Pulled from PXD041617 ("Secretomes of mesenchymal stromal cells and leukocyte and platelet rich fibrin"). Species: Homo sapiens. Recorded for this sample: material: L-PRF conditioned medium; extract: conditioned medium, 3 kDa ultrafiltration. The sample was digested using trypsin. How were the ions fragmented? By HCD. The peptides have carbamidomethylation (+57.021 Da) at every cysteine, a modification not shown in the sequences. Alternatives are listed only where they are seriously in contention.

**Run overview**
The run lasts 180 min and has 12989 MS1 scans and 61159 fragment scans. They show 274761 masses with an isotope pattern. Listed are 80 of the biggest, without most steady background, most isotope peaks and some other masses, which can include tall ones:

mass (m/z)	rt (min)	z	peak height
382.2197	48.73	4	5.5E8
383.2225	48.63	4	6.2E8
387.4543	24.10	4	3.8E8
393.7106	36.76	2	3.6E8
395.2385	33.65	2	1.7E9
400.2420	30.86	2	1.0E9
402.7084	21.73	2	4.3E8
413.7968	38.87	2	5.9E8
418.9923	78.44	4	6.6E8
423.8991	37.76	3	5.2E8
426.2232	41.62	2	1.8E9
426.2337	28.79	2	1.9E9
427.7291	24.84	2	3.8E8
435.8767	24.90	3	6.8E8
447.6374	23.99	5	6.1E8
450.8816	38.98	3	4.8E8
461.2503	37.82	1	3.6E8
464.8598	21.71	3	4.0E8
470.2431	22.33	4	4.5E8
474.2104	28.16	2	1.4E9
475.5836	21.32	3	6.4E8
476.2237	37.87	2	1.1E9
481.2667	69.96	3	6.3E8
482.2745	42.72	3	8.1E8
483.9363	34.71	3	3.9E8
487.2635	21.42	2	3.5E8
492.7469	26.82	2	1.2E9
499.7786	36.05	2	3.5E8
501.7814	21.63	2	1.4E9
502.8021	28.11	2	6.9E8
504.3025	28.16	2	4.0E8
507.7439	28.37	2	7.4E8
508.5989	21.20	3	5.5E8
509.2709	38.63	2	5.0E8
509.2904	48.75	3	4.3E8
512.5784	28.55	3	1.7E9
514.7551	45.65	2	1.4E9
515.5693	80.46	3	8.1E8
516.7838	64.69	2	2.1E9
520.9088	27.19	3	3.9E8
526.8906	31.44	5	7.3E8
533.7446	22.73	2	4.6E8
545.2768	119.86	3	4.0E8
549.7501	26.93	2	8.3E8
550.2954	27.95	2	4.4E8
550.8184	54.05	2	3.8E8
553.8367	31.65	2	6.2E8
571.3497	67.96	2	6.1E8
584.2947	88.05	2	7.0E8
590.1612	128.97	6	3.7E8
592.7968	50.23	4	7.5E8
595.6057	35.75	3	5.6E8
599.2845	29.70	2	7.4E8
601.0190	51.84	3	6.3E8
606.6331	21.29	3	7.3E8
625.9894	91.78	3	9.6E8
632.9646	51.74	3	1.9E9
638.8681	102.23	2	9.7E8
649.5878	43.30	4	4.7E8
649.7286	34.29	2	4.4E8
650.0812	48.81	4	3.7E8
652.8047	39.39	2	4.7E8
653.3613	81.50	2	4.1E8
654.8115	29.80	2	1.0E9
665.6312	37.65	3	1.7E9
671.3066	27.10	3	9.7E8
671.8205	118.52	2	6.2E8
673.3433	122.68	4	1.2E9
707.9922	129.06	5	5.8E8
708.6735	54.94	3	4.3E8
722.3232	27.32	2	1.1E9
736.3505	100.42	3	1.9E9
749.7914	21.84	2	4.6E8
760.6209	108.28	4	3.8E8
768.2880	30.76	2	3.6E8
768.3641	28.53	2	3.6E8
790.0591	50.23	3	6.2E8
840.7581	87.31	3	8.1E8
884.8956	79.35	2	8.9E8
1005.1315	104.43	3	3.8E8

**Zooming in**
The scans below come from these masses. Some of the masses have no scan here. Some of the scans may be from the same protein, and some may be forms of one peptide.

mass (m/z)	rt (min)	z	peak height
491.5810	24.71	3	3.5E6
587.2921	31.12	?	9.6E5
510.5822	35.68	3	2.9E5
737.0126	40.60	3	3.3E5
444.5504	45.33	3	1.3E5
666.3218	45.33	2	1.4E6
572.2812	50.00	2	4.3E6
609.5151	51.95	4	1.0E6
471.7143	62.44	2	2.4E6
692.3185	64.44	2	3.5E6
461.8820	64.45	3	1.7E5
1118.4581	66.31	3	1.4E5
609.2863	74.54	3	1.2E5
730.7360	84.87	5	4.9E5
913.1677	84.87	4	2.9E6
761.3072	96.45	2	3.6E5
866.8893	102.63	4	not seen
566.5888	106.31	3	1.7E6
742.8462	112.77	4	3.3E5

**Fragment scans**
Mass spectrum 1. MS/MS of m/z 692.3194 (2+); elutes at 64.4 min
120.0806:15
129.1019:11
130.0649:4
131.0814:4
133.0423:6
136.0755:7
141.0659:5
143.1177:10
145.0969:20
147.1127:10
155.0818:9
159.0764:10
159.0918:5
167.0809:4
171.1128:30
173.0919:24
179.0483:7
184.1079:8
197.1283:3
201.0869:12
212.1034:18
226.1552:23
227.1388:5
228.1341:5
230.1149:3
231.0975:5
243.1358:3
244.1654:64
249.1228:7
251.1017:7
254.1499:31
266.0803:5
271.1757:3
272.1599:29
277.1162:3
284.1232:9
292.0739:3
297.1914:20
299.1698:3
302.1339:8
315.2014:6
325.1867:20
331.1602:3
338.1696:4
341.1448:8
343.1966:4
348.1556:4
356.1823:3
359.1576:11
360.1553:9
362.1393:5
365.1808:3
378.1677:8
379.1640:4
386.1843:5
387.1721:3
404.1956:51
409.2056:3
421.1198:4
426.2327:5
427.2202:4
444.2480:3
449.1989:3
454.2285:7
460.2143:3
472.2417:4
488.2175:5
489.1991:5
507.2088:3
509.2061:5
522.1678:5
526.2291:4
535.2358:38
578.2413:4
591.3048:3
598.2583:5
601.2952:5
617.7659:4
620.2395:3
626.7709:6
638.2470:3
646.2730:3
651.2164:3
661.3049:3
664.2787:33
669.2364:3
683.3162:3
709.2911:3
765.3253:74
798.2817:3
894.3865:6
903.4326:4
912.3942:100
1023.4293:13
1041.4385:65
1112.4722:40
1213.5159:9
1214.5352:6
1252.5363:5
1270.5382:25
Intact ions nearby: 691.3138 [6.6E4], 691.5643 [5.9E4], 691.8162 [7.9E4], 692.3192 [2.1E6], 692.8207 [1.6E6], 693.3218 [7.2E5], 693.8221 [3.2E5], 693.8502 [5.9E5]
Labelled peaks:
- 120.0806: imm F
- 129.1019: y1-H2O
- 131.0814: int GT-CO
- 133.0423: imm C(cam)
- 141.0659: int GT-H2O
- 143.1177: a2
- 145.0969: int TA-CO
- 147.1127: y1
- 155.0818: int TA-H2O
- 159.0764: int GT
- 171.1128: b2
- 173.0919: int TA
- 201.0869: int AE
- 212.1034: int GTA-H2O
- 226.1552: y2-H2O
- 227.1388: y2-NH3
- 230.1149: int GTA
- 231.0975: int TE
- 244.1654: y2
- 249.1228: int FT
- 254.1499: b3-H2O
- 272.1599: b3
- 277.1162: int EF
- 284.1232: int TAE-H2O
- 302.1339: int TAE
- 315.2014: a4
- 325.1867: b4-H2O
- 343.1966: b4
- 348.1556: int AEF
- 359.1576: int GTAE
- 360.1553: int EFT-H2O
- 362.1393: int TEM
- 378.1677: int EFT
- 386.1843: y3-H2O
- 387.1721: y3-NH3
- 404.1956: y3
- 421.1198: int EMC
- 444.2480: a5
- 449.1989: int TAEF
- 454.2285: b5-H2O
- 472.2417: b5
- 507.2088: int EFTE
- 509.2061: int FTEM
- 522.1678: int TEMC
- 535.2358: y4
- 598.2583: y10-H2O++
- 601.2952: b6-H2O
- 626.7709: y11-H2O++
- 646.2730: y5-H2O
- 664.2787: y5
- 683.3162: p-H2O++
- 765.3253: y6
- 894.3865: y7-H2O
- 912.3942: y7
- 1023.4293: y8-H2O
- 1041.4385: y8
- 1112.4722: y9
- 1213.5159: y10
- 1252.5363: y11-H2O
- 1270.5382: y11
Potential peptides:
* LGTAEFTEMCPK (prob. 99%)
Source protein: Latent-transforming growth factor beta-binding protein 1 (LTBP1, Q14766)

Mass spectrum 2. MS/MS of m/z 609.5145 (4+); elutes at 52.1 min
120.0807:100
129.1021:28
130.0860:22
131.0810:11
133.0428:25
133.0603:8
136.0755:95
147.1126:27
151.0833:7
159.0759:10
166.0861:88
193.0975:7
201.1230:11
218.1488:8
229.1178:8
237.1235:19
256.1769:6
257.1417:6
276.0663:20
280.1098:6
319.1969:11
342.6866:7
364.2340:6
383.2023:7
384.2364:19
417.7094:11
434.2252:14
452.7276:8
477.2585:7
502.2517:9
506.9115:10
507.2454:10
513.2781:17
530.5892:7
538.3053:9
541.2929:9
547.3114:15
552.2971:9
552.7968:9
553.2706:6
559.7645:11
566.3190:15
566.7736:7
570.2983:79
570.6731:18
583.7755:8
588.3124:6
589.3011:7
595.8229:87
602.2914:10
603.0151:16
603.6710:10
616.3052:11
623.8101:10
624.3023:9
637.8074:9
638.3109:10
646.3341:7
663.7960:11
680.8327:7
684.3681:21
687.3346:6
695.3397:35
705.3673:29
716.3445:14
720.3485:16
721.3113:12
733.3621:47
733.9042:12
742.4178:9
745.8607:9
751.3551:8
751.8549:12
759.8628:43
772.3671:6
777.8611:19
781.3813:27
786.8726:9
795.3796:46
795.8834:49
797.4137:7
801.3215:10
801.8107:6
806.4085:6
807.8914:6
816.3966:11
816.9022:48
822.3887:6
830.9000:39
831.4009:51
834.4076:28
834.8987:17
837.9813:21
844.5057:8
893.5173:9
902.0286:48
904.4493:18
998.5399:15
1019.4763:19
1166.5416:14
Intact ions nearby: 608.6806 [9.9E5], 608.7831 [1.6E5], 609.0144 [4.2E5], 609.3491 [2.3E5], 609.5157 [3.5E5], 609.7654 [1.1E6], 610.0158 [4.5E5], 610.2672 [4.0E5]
Labelled peaks:
- 120.0807: b2-NH3++
- 129.1021: y1-H2O
- 130.0860: y1-NH3
- 133.0428: imm C(cam)
- 136.0755: imm Y
- 147.1126: y1
- 201.1230: y2-NH3
- 218.1488: y2
- 256.1769: b2
- 257.1417: b4++
- 319.1969: y3
- 342.6866: y6++
- 384.2364: b3
- 417.7094: b7++
- 434.2252: y4
- 452.7276: y8++
- 513.2781: b4
- 547.3114: y5
- 553.2706: b5-NH3
- 570.2983: b5
- 583.7755: y10++
- 663.7960: y11++
- 684.3681: y6
- 705.3673: a6
- 716.3445: b6-NH3
- 721.3113: y12++
- 733.3621: b6
- 801.3215: y13++
- 816.3966: b7-H2O
- 834.4076: b7
- 904.4493: y8
- 1019.4763: y9
- 1166.5416: y10
Potential peptides:
* RVQEGYTCDCFDGYHLDTAK (prob. 99%)
Source protein: Latent-transforming growth factor beta-binding protein 1 (LTBP1, Q14766)

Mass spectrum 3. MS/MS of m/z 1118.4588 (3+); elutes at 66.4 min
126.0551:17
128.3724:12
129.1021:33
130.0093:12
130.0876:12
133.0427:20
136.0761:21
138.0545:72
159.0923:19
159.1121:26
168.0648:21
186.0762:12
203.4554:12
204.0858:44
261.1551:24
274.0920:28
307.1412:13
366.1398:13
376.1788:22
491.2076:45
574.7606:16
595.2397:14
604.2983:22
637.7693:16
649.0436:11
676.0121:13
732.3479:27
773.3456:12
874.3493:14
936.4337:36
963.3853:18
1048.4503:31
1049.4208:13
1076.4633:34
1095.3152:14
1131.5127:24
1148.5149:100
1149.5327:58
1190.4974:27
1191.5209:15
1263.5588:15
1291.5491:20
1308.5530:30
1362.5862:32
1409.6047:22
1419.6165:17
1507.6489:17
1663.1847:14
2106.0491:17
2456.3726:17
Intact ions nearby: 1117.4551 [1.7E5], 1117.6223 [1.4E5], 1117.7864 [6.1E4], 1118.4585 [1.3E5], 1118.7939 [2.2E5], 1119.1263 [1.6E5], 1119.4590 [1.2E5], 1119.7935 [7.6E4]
Labelled peaks:
- 129.1021: y1-H2O
- 130.0876: y1-NH3
- 133.0427: imm C(cam)
- 136.0761: imm Y
- 159.1121: a2
- 261.1551: y2
- 376.1788: y3
- 491.2076: y4
- 574.7606: y10++
- 604.2983: y5
- 637.7693: b11-NH3++
- 732.3479: y6
- 936.4337: y8
- 963.3853: b8
- 1076.4633: b9
- 1131.5127: y10-NH3
- 1148.5149: y10
- 1190.4974: b10
- 1263.5588: a11
- 1291.5491: b11
- 1308.5530: y11
- 1362.5862: b12
- 1409.6047: y12
- 1419.6165: b13
Potential peptides:
* SVCQRGDCINTAGSYDCTCPDGFQLDDNK (prob. 99%)
Source protein: Latent-transforming growth factor beta-binding protein 1 (LTBP1, Q14766)

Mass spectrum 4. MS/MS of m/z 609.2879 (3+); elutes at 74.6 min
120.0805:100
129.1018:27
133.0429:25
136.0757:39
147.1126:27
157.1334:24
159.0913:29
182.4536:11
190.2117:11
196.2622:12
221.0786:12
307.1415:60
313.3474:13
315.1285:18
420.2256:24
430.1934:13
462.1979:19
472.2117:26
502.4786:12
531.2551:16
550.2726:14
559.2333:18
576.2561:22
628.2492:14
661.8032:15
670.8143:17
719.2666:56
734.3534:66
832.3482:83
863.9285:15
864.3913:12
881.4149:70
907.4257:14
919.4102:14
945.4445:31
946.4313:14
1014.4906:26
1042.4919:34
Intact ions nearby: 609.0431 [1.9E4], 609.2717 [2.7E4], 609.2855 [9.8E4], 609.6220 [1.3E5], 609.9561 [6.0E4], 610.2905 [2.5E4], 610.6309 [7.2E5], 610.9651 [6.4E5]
Labelled peaks:
- 120.0805: imm F
- 129.1018: y1-H2O
- 133.0429: imm C(cam)
- 147.1126: y1
- 307.1415: y2
- 315.1285: int GQE
- 420.2256: y3
- 430.1934: b4
- 462.1979: int FGQE
- 531.2551: y4-H2O
- 559.2333: b5
- 719.2666: b6
- 734.3534: y6
- 832.3482: b7
- 864.3913: y7-NH3
- 881.4149: y7
- 945.4445: b8
Potential peptides:
* KDADECLLFGQEICK (prob. 99%)
Source protein: Latent-transforming growth factor beta-binding protein 1 (LTBP1, Q14766)

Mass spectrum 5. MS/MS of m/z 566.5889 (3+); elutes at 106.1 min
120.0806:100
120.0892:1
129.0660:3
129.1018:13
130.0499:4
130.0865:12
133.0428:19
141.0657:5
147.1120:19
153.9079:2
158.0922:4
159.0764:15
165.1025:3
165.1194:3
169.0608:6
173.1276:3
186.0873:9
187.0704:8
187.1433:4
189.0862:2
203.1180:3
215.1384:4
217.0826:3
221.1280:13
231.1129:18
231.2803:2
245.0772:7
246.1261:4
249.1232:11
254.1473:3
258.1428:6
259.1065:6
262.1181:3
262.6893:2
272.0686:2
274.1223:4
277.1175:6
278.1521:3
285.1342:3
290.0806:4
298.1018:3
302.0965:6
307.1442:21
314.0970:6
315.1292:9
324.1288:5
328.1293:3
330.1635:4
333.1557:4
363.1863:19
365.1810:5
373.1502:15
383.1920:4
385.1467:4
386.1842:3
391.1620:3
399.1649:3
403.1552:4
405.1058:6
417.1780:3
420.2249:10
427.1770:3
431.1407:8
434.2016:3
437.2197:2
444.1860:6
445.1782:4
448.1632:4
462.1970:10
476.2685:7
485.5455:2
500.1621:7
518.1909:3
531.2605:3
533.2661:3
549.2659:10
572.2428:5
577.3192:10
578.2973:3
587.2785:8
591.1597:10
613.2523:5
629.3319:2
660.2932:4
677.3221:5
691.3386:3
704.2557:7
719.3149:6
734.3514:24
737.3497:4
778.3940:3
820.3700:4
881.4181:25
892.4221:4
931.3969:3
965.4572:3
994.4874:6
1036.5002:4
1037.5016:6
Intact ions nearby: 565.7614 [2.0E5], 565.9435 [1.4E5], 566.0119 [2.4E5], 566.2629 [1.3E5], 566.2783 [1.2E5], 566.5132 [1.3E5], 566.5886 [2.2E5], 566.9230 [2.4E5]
Compared with scan 4, this peptide measures about 128.10 Da lighter. Recurring here: scan 4's y1, y2, y3, y6 and y7. Shifted by that mass: scan 4's b4 to 302.0965 (b3 here), b5 to 431.1407 (b4 here), b6 to 591.1597 (b5 here), b7 to 704.2557 (b6 here).
Labelled peaks:
- 120.0806: imm F
- 129.1018: y1-H2O
- 130.0865: y1-NH3
- 133.0428: imm C(cam)
- 147.1120: y1
- 158.0922: int GQ-CO
- 159.0764: a2
- 169.0608: b2-H2O
- 186.0873: int GQ
- 187.0704: b2
- 217.0826: int DE-CO
- 245.0772: int DE
- 246.1261: int CL-CO
- 272.0686: int EC-H2O
- 274.1223: int CL
- 290.0806: int EC
- 302.0965: b3
- 307.1442: y2
- 315.1292: int GQE
- 330.1635: y5-H2O++
- 333.1557: int FGQ
- 405.1058: int DEC
- 420.2249: y3
- 431.1407: b4
- 518.1909: int DECL
- 531.2605: y4-H2O
- 549.2659: y4
- 591.1597: b5
- 660.2932: y5-NH3
- 677.3221: y5
- 704.2557: b6
- 734.3514: y6
- 881.4181: y7
- 994.4874: y8
Potential peptides:
* DADECLLFGQEICK (prob. 99%)
Source protein: Latent-transforming growth factor beta-binding protein 1 (LTBP1, Q14766)
Probable second peptide in the scan: EFNAETFTFHADICTLSEK/4 at m/z 565.76, with b2 277.1175, y3 363.1863, b3 391.1620, b4 462.1970, y4 476.2685, y5 577.3192, y6 737.3497, y8 965.4572

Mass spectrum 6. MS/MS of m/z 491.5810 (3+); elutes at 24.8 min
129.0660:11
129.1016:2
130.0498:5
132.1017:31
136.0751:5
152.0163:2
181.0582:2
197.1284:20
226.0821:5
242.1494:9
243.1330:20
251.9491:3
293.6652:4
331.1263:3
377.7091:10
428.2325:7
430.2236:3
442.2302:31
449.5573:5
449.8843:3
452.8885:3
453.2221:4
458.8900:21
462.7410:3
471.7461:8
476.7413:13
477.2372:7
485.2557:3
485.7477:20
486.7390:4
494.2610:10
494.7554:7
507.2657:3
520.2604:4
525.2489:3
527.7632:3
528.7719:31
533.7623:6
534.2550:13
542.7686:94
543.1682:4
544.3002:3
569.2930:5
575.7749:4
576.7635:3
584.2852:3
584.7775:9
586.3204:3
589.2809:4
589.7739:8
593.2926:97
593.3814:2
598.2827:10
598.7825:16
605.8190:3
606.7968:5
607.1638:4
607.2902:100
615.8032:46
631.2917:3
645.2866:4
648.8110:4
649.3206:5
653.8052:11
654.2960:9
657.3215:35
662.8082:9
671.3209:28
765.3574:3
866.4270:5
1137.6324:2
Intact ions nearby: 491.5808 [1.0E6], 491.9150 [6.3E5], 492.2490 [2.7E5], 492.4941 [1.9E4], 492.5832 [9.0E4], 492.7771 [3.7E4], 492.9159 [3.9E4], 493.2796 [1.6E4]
Labelled peaks:
- 132.1017: y1
- 242.1494: y2-H2O
- 243.1330: y2-NH3
- 293.6652: b4++
- 331.1263: int ESN
- 377.7091: b6++
- 430.2236: b3
- 442.2302: b7++
- 476.7413: b8-H2O++
- 477.2372: b8-NH3++
- 485.7477: b8++
- 533.7623: b9-H2O++
- 534.2550: b9-NH3++
- 542.7686: b9++
- 569.2930: b4-NH3
- 586.3204: b4
- 598.2827: b10-H2O++
- 598.7825: b10-NH3++
- 607.2902: b10++
- 662.8082: b11-NH3++
- 671.3209: b11++
- 866.4270: b7-NH3
Potential peptides:
* RCIRPAESNEQI (prob. 99%)
Source protein: Latent-transforming growth factor beta-binding protein 1 (LTBP1, Q14766)

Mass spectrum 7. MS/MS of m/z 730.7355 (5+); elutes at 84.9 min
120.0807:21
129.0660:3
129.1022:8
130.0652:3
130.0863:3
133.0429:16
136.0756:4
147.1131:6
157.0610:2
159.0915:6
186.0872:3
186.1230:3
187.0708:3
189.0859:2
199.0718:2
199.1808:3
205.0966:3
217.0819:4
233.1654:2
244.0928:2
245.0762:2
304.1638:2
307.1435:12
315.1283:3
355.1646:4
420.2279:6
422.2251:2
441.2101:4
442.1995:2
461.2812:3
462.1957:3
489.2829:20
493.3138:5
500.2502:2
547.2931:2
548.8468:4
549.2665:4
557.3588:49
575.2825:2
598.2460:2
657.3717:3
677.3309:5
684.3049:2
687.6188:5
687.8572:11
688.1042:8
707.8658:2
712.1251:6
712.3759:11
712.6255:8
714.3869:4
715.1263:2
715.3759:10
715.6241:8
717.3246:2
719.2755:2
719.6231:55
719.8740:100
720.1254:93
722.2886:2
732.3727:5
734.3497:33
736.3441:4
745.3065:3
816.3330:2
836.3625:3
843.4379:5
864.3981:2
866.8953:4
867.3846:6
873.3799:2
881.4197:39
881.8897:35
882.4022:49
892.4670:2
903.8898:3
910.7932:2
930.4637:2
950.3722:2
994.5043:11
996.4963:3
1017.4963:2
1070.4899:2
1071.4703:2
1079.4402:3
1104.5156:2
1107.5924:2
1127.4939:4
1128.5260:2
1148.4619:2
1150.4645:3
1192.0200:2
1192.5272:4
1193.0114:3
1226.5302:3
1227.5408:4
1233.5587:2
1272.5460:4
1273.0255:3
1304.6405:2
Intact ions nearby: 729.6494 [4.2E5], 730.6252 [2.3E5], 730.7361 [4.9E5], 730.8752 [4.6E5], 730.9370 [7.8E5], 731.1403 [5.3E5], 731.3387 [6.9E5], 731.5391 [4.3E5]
Compared with scan 4, the neutral mass is about 1823.80 Da heavier. The peaks in common include scan 4's y1, y2, y3, y6 and y7.
Labelled peaks:
- 120.0807: imm F
- 129.1022: y1-H2O
- 130.0863: y1-NH3
- 133.0429: imm C(cam)
- 136.0756: imm Y
- 147.1131: y1
- 186.0872: int AGG
- 186.1230: b2
- 244.0928: int GGE
- 304.1638: int GFV
- 307.1435: y2
- 315.1283: int GQE
- 420.2279: y3
- 422.2251: b9++
- 441.2101: y7++
- 462.1957: int FGQE
- 489.2829: b5
- 500.2502: b11-H2O++
- 549.2665: y4
- 657.3717: b7
- 677.3309: y5
- 714.3869: b8
- 717.3246: y6-NH3
- 734.3497: y6
- 843.4379: b9
- 864.3981: y7-NH3
- 881.4197: y7
- 903.8898: b19-H2O++
- 930.4637: b10
- 994.5043: y8
- 1017.4963: b11
- 1104.5156: b12
- 1107.5924: y9
- 1127.4939: b23++
- 1192.0200: b24++
- 1192.5272: b24++ M+1
- 1233.5587: b13
Potential peptides:
* GKGFVPAGESSSEAGGENYKDADECLLFGQEICK (prob. 99%)
Source protein: Latent-transforming growth factor beta-binding protein 1 (LTBP1, Q14766)

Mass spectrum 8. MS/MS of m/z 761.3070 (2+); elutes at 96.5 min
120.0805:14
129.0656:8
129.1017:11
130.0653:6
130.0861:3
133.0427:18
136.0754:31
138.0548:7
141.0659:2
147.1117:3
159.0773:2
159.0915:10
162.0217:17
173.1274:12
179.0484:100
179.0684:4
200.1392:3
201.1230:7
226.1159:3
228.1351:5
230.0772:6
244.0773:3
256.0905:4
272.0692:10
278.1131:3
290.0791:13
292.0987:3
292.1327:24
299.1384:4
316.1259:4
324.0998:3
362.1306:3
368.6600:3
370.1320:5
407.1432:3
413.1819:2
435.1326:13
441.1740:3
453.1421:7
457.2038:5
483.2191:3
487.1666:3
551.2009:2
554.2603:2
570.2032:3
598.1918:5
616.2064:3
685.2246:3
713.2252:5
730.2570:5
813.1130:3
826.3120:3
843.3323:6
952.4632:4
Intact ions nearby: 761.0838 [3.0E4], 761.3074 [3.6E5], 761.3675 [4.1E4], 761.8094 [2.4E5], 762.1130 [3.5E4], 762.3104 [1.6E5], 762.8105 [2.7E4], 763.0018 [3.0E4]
Labelled peaks:
- 133.0427: imm C(cam)
- 136.0754: imm Y
- 141.0659: int AS-H2O
- 159.0773: int AS
- 173.1274: int SL-CO
- 179.0484: y1
- 200.1392: int NL-CO
- 201.1230: int SL
- 228.1351: int NL
- 230.0772: int ND
- 272.0692: b2-H2O
- 278.1131: int YN
- 290.0791: b2
- 292.1327: y2
- 324.0998: int CY
- 435.1326: b3-H2O
- 441.1740: int YYN
- 453.1421: b3
- 457.2038: int NLND
- 487.1666: int CYY
- 554.2603: int YYNL
- 598.1918: b4-H2O
- 616.2064: b4
- 713.2252: b5-NH3
- 730.2570: b5
- 826.3120: b6-NH3
- 843.3323: b6
Potential peptides:
* ECYYNLNDASLC (prob. 99%)
Source protein: Latent-transforming growth factor beta-binding protein 1 (LTBP1, Q14766)

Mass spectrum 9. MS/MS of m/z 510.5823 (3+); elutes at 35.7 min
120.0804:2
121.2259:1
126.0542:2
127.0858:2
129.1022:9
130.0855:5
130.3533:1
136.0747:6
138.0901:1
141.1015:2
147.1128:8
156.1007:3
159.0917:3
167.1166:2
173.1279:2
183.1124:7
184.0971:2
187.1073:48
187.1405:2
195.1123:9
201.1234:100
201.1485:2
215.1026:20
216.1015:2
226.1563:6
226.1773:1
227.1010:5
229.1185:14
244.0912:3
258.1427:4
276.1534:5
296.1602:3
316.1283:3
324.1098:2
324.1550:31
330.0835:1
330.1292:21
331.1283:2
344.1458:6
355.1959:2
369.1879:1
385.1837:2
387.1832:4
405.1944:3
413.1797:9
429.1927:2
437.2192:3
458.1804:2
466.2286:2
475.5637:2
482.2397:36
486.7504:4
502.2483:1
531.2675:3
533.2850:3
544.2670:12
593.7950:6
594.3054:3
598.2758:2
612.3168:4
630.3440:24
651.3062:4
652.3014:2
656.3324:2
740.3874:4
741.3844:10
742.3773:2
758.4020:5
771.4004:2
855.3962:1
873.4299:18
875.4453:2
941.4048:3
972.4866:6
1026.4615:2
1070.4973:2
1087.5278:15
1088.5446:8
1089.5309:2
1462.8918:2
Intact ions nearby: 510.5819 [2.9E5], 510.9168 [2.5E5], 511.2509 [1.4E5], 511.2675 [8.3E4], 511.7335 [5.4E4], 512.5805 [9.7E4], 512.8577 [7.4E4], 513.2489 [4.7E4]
Labelled peaks:
- 129.1022: y1-H2O
- 130.0855: y1-NH3
- 147.1128: y1
- 187.1073: int DV-CO
- 201.1234: a2
- 215.1026: int DV
- 226.1563: int PK
- 229.1185: b2
- 244.0912: int DQ
- 258.1427: y2-H2O
- 276.1534: y2
- 330.1292: int DVD
- 344.1458: b3
- 355.1959: int PKE
- 387.1832: y3-H2O
- 405.1944: y3
- 437.2192: y7++
- 486.7504: y8++
- 533.2850: y4
- 544.2670: y9++
- 593.7950: y10++
- 630.3440: y5
- 651.3062: y11++
- 740.3874: y6-H2O
- 741.3844: y6-NH3
- 758.4020: y6
- 873.4299: y7
- 972.4866: y8
- 1070.4973: y9-NH3
- 1087.5278: y9
Potential peptides:
* DLDVDVDQPKEEK (prob. 99%)
Source protein: Latent-transforming growth factor beta-binding protein 1 (LTBP1, Q14766)

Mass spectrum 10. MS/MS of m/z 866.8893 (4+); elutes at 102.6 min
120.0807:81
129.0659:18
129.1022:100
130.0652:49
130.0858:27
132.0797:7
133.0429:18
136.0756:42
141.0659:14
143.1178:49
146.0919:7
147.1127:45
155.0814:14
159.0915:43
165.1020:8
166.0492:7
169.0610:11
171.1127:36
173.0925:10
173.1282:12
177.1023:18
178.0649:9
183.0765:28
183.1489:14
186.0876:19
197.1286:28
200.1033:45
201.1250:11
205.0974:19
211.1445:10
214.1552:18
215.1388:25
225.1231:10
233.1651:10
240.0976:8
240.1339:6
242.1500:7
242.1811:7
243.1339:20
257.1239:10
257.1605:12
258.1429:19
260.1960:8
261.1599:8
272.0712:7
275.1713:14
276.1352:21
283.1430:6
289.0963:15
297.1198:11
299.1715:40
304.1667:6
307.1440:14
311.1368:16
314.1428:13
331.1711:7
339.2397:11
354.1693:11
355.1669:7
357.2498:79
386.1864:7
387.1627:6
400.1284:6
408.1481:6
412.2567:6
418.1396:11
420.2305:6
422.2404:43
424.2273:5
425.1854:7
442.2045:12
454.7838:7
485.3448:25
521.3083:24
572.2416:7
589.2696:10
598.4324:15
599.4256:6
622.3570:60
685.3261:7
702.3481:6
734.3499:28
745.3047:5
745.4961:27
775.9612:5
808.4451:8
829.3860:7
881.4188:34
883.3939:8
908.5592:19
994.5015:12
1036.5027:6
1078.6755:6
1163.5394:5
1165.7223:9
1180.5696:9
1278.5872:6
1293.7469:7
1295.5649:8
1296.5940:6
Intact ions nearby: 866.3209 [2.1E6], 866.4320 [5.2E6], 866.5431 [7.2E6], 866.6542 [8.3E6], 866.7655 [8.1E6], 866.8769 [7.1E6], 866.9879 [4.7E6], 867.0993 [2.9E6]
Against scan 7, this peptide measures about 185.11 Da lighter. Recurring here: scan 7's y1, y2, y3, y6, y7 and y8. Shifted by that mass: scan 7's b5 to 304.1667 (b3 here).
Labelled peaks:
- 120.0807: imm F
- 129.1022: y1-H2O
- 130.0858: y1-NH3
- 133.0429: imm C(cam)
- 136.0756: imm Y
- 147.1127: y1
- 177.1023: a2
- 205.0974: b2
- 304.1667: b3
- 307.1440: y2
- 420.2305: y3
- 734.3499: y6
- 881.4188: y7
- 994.5015: y8
Potential peptides:
* GFVPAGESSSEAGGENYKDADECLLFGQEICK (prob. 90%)
Source protein: Latent-transforming growth factor beta-binding protein 1 (LTBP1, Q14766)

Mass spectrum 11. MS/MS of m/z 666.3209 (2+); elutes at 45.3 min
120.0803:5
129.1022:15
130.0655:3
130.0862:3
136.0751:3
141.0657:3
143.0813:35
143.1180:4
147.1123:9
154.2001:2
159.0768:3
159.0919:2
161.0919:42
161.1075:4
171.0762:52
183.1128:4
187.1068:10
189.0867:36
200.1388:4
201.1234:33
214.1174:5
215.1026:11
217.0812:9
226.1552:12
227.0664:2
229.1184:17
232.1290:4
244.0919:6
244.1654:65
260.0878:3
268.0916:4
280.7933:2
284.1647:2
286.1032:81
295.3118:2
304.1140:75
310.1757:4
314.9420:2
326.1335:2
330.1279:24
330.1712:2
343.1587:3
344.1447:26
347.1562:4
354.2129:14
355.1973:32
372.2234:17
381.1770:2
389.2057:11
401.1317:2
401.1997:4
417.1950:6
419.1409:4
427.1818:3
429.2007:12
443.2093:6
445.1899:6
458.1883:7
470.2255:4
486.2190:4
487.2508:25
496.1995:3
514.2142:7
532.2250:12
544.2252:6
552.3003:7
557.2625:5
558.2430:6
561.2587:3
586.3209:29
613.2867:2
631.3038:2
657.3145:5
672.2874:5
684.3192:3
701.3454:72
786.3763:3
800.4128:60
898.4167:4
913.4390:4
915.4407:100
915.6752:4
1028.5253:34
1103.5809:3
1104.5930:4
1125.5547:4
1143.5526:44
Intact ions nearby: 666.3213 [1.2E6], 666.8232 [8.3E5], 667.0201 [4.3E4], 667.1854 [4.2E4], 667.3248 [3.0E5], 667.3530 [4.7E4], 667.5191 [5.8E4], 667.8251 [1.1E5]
Labelled peaks:
- 129.1022: y1-H2O
- 130.0862: y1-NH3
- 147.1123: y1
- 161.0919: a2
- 171.0762: b2-H2O
- 187.1068: int DV-CO
- 189.0867: b2
- 201.1234: int DL-CO
- 215.1026: int DV
- 217.0812: int TD
- 226.1552: y2-H2O
- 229.1184: int DL
- 244.0919: int DQ
- 244.1654: y2
- 286.1032: b3-H2O
- 304.1140: b3
- 330.1279: int DVD
- 343.1587: int VDQ
- 344.1447: int DLD
- 354.2129: y3-H2O
- 355.1973: y3-NH3
- 372.2234: y3
- 389.2057: a4
- 417.1950: b4
- 429.2007: int DVDV
- 445.1899: int TDLD
- 458.1883: int DVDQ
- 470.2255: y4-NH3
- 487.2508: y4
- 514.2142: b5-H2O
- 532.2250: b5
- 586.3209: y5
- 613.2867: b6-H2O
- 657.3145: p-H2O++
- 684.3192: y6-NH3
- 701.3454: y6
- 800.4128: y7
- 898.4167: y8-NH3
- 915.4407: y8
- 1028.5253: y9
- 1143.5526: y10
Potential peptides:
* STDLDVDVDQPK (prob. 99%)
Source protein: Latent-transforming growth factor beta-binding protein 1 (LTBP1, Q14766)

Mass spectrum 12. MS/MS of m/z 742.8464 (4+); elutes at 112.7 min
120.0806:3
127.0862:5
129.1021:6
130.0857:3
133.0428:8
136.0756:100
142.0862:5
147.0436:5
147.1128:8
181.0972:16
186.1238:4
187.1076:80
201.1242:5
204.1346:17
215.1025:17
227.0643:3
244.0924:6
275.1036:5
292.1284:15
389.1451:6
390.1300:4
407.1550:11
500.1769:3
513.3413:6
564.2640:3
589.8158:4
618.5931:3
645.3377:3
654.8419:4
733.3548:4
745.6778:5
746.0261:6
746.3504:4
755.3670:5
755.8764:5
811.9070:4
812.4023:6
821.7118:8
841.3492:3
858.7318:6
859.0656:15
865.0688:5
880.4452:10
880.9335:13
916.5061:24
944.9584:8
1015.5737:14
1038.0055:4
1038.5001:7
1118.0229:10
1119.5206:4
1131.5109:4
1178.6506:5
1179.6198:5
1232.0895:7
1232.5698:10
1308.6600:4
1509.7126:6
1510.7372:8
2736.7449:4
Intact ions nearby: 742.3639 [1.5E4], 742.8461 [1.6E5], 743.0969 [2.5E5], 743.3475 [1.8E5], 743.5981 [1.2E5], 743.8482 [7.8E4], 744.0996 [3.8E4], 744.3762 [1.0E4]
Labelled peaks:
- 129.1021: y1-H2O
- 130.0857: y1-NH3
- 133.0428: imm C(cam)
- 136.0756: imm Y
- 147.1128: y1
- 186.1238: y2-H2O
- 187.1076: a2
- 201.1242: int LS
- 204.1346: y2
- 215.1025: b2
- 244.0924: int QD
- 292.1284: int YQ
- 407.1550: int YQD
- 513.3413: y5
- 589.8158: y10++
- 645.3377: y11-H2O++
- 745.6778: y18+++
- 755.3670: y13++
- 811.9070: y14++
- 812.4023: y14++ M+1
- 821.7118: y20+++
- 880.4452: y15++
- 916.5061: y8
- 944.9584: y16++
- 1015.5737: y9
- 1038.0055: y17++
- 1038.5001: y17++ M+1
- 1118.0229: y18++
- 1178.6506: y10
- 1232.0895: y20++
- 1509.7126: y13
Potential peptides:
* DVYQDLCWEHLSDEYVCSRPLVGK (prob. 99%)
Source protein: Latent-transforming growth factor beta-binding protein 1 (LTBP1, Q14766)

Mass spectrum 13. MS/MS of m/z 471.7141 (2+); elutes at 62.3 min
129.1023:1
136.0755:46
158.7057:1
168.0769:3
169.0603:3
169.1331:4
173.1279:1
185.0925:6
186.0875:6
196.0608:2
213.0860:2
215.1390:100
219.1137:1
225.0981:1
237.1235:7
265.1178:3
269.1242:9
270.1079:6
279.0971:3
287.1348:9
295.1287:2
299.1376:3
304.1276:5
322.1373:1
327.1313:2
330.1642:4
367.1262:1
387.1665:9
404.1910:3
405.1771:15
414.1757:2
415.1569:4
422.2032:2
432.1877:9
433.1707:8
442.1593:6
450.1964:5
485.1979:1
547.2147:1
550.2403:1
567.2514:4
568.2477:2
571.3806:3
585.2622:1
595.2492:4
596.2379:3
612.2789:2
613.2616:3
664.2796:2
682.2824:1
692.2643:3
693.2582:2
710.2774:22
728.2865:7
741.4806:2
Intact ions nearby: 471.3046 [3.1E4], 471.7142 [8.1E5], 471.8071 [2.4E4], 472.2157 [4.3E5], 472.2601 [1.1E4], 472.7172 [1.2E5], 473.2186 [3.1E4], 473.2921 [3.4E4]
Labelled peaks:
- 136.0755: imm Y
- 168.0769: b2-H2O
- 169.0603: b2-NH3
- 185.0925: int DP-CO
- 186.0875: b2
- 213.0860: int DP
- 215.1390: y2
- 237.1235: int TY-CO
- 265.1178: int TY
- 269.1242: b3-H2O
- 270.1079: b3-NH3
- 279.0971: int YD
- 287.1348: b3
- 299.1376: int YY-CO
- 304.1276: int GTY-H2O
- 322.1373: int GTY
- 327.1313: int YY
- 330.1642: y3
- 422.2032: a4
- 432.1877: b4-H2O
- 433.1707: b4-NH3
- 442.1593: int YYD
- 450.1964: b4
- 585.2622: a5
- 595.2492: b5-H2O
- 596.2379: b5-NH3
- 613.2616: b5
- 710.2774: b6-H2O
- 728.2865: b6
Potential peptides:
* QGTYYDPV (prob. 98%)
Source protein: Latent-transforming growth factor beta-binding protein 1 (LTBP1, Q14766)

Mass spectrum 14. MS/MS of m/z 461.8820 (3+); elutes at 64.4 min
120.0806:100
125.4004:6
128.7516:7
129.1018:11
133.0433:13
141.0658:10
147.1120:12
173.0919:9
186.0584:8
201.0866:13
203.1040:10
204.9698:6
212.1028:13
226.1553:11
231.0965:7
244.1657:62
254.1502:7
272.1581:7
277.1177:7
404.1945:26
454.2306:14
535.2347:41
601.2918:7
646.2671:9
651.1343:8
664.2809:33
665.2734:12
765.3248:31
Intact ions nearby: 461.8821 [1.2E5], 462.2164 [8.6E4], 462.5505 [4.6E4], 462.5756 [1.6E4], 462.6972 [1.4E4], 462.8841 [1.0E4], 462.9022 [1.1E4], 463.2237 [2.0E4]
Same neutral mass as scan 1, at another charge and at about the same time. Shared peaks include scan 1's b3, y1, y2, y3, y4, y5 and y6.
Labelled peaks:
- 120.0806: imm F
- 129.1018: y1-H2O
- 133.0433: imm C(cam)
- 147.1120: y1
- 173.0919: int TA
- 201.0866: int AE
- 203.1040: int TE-CO
- 226.1553: y2-H2O
- 231.0965: int TE
- 244.1657: y2
- 254.1502: b3-H2O
- 272.1581: b3
- 277.1177: int EF
- 404.1945: y3
- 454.2306: b5-H2O
- 535.2347: y4
- 601.2918: b6-H2O
- 646.2671: y5-H2O
- 664.2809: y5
- 765.3248: y6
Potential peptides:
* LGTAEFTEMCPK (prob. 99%)
Source protein: Latent-transforming growth factor beta-binding protein 1 (LTBP1, Q14766)

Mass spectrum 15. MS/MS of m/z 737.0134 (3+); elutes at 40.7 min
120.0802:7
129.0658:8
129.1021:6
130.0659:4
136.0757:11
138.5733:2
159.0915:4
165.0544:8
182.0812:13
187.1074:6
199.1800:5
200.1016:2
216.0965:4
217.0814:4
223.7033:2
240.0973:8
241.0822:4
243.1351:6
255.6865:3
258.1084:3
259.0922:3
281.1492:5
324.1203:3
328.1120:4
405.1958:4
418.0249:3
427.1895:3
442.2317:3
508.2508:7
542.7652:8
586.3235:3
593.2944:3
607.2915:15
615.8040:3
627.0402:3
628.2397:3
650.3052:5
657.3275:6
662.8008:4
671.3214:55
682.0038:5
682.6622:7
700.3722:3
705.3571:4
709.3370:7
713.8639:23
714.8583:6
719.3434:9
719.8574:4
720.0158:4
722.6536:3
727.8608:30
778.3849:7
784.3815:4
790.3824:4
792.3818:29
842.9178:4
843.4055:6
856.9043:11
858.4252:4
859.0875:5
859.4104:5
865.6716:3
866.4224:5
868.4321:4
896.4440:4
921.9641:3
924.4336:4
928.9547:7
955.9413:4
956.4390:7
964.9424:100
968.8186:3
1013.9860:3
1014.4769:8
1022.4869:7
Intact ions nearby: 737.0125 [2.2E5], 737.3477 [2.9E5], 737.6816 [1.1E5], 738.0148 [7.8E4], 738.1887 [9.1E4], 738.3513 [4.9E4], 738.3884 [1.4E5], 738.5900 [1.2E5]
Compared with scan 6, the neutral mass is about 736.30 Da heavier. Recurring here: that scan's b4, b7++, b9++, b10++ and b11++.
Labelled peaks:
- 136.0757: imm Y
- 182.0812: y1
- 217.0814: int ES
- 240.0973: int EQ-H2O
- 241.0822: int EE-H2O
- 243.1351: int IE
- 258.1084: int EQ
- 259.0922: int EE
- 281.1492: y2
- 442.2317: b7++
- 542.7652: b9++
- 586.3235: b4
- 607.2915: b10++
- 662.8008: b11-NH3++
- 671.3214: b11++
- 719.3434: b12-NH3++
- 727.8608: b12++
- 792.3818: b13++
- 856.9043: b14++
- 866.4224: b7-NH3
- 955.9413: b16-H2O++
- 956.4390: b16-H2O++ M+1
- 964.9424: b16++
- 1014.4769: b17++
Potential peptides:
* RCIRPAESNEQIEETDVY (prob. 99%)
Source protein: Latent-transforming growth factor beta-binding protein 1 (LTBP1, Q14766)

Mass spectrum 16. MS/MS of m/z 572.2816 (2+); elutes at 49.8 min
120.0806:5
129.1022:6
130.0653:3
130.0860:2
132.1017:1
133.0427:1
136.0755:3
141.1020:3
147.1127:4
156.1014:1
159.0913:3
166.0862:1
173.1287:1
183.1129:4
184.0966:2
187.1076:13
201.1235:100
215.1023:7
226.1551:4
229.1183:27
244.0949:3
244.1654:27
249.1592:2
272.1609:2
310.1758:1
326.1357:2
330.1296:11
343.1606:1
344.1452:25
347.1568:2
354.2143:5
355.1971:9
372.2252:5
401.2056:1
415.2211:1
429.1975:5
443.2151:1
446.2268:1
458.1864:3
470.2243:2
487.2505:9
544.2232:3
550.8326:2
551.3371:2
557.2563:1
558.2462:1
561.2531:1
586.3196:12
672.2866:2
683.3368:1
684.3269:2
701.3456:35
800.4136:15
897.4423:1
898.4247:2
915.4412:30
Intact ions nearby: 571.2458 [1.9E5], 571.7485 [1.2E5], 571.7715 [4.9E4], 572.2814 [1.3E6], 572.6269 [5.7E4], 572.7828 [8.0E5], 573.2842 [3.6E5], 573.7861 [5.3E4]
Against scan 11, the neutral mass is about 188.08 Da lighter. Shared peaks include that scan's y1, y2, y3, y4, y5, y6, y7 and y8. Moved by the same mass: that scan's b4 to 229.1183 (b2 here), b5 to 344.1452 (b3 here).
Labelled peaks:
- 129.1022: y1-H2O
- 130.0860: y1-NH3
- 147.1127: y1
- 187.1076: int DV-CO
- 201.1235: a2
- 215.1023: int DV
- 226.1551: y2-H2O
- 229.1183: b2
- 244.0949: int DQ
- 244.1654: y2
- 326.1357: b3-H2O
- 330.1296: int DVD
- 343.1606: int VDQ
- 344.1452: b3
- 354.2143: y3-H2O
- 355.1971: y3-NH3
- 372.2252: y3
- 415.2211: a4
- 429.1975: int DVDV
- 443.2151: b4
- 458.1864: int DVDQ
- 470.2243: y4-NH3
- 487.2505: y4
- 558.2462: b5
- 586.3196: y5
- 683.3368: y6-H2O
- 701.3456: y6
- 800.4136: y7
- 915.4412: y8
Potential peptides:
* DLDVDVDQPK (prob. 99%)
Source protein: Latent-transforming growth factor beta-binding protein 1 (LTBP1, Q14766)

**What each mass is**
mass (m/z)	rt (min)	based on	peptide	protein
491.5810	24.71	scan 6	RCIRPAESNEQI	LTBP1
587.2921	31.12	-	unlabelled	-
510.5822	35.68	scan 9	DLDVDVDQPKEEK	LTBP1
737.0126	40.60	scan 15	RCIRPAESNEQIEETDVY	LTBP1
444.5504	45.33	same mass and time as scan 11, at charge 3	STDLDVDVDQPK	LTBP1
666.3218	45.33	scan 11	STDLDVDVDQPK	LTBP1
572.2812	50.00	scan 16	DLDVDVDQPK	LTBP1
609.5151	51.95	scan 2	RVQEGYTCDCFDGYHLDTAK	LTBP1
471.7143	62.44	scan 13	QGTYYDPV	LTBP1
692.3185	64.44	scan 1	LGTAEFTEMCPK	LTBP1
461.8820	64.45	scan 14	LGTAEFTEMCPK	LTBP1
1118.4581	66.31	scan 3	SVCQRGDCINTAGSYDCTCPDGFQLDDNK	LTBP1
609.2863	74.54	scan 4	KDADECLLFGQEICK	LTBP1
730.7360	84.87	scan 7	GKGFVPAGESSSEAGGENYKDADECLLFGQEICK	LTBP1
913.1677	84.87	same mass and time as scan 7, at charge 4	GKGFVPAGESSSEAGGENYKDADECLLFGQEICK	LTBP1
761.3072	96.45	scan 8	ECYYNLNDASLC	LTBP1
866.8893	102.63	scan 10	GFVPAGESSSEAGGENYKDADECLLFGQEICK	LTBP1
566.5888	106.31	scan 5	DADECLLFGQEICK	LTBP1
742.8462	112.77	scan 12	DVYQDLCWEHLSDEYVCSRPLVGK	LTBP1

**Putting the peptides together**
- Scans 1, 2, 3, 4, 5, 6, 7, 8, 9, 10, 11, 12, 13, 14, 15 and 16: 15 peptides of Latent-transforming growth factor beta-binding protein 1 (LTBP1, Q14766). These scans cover residues 1170-1198, 1332-1346, 1348-1359, 1392-1437, 1454-1461, 1505-1543 and 1638-1657 of its 1721 residues.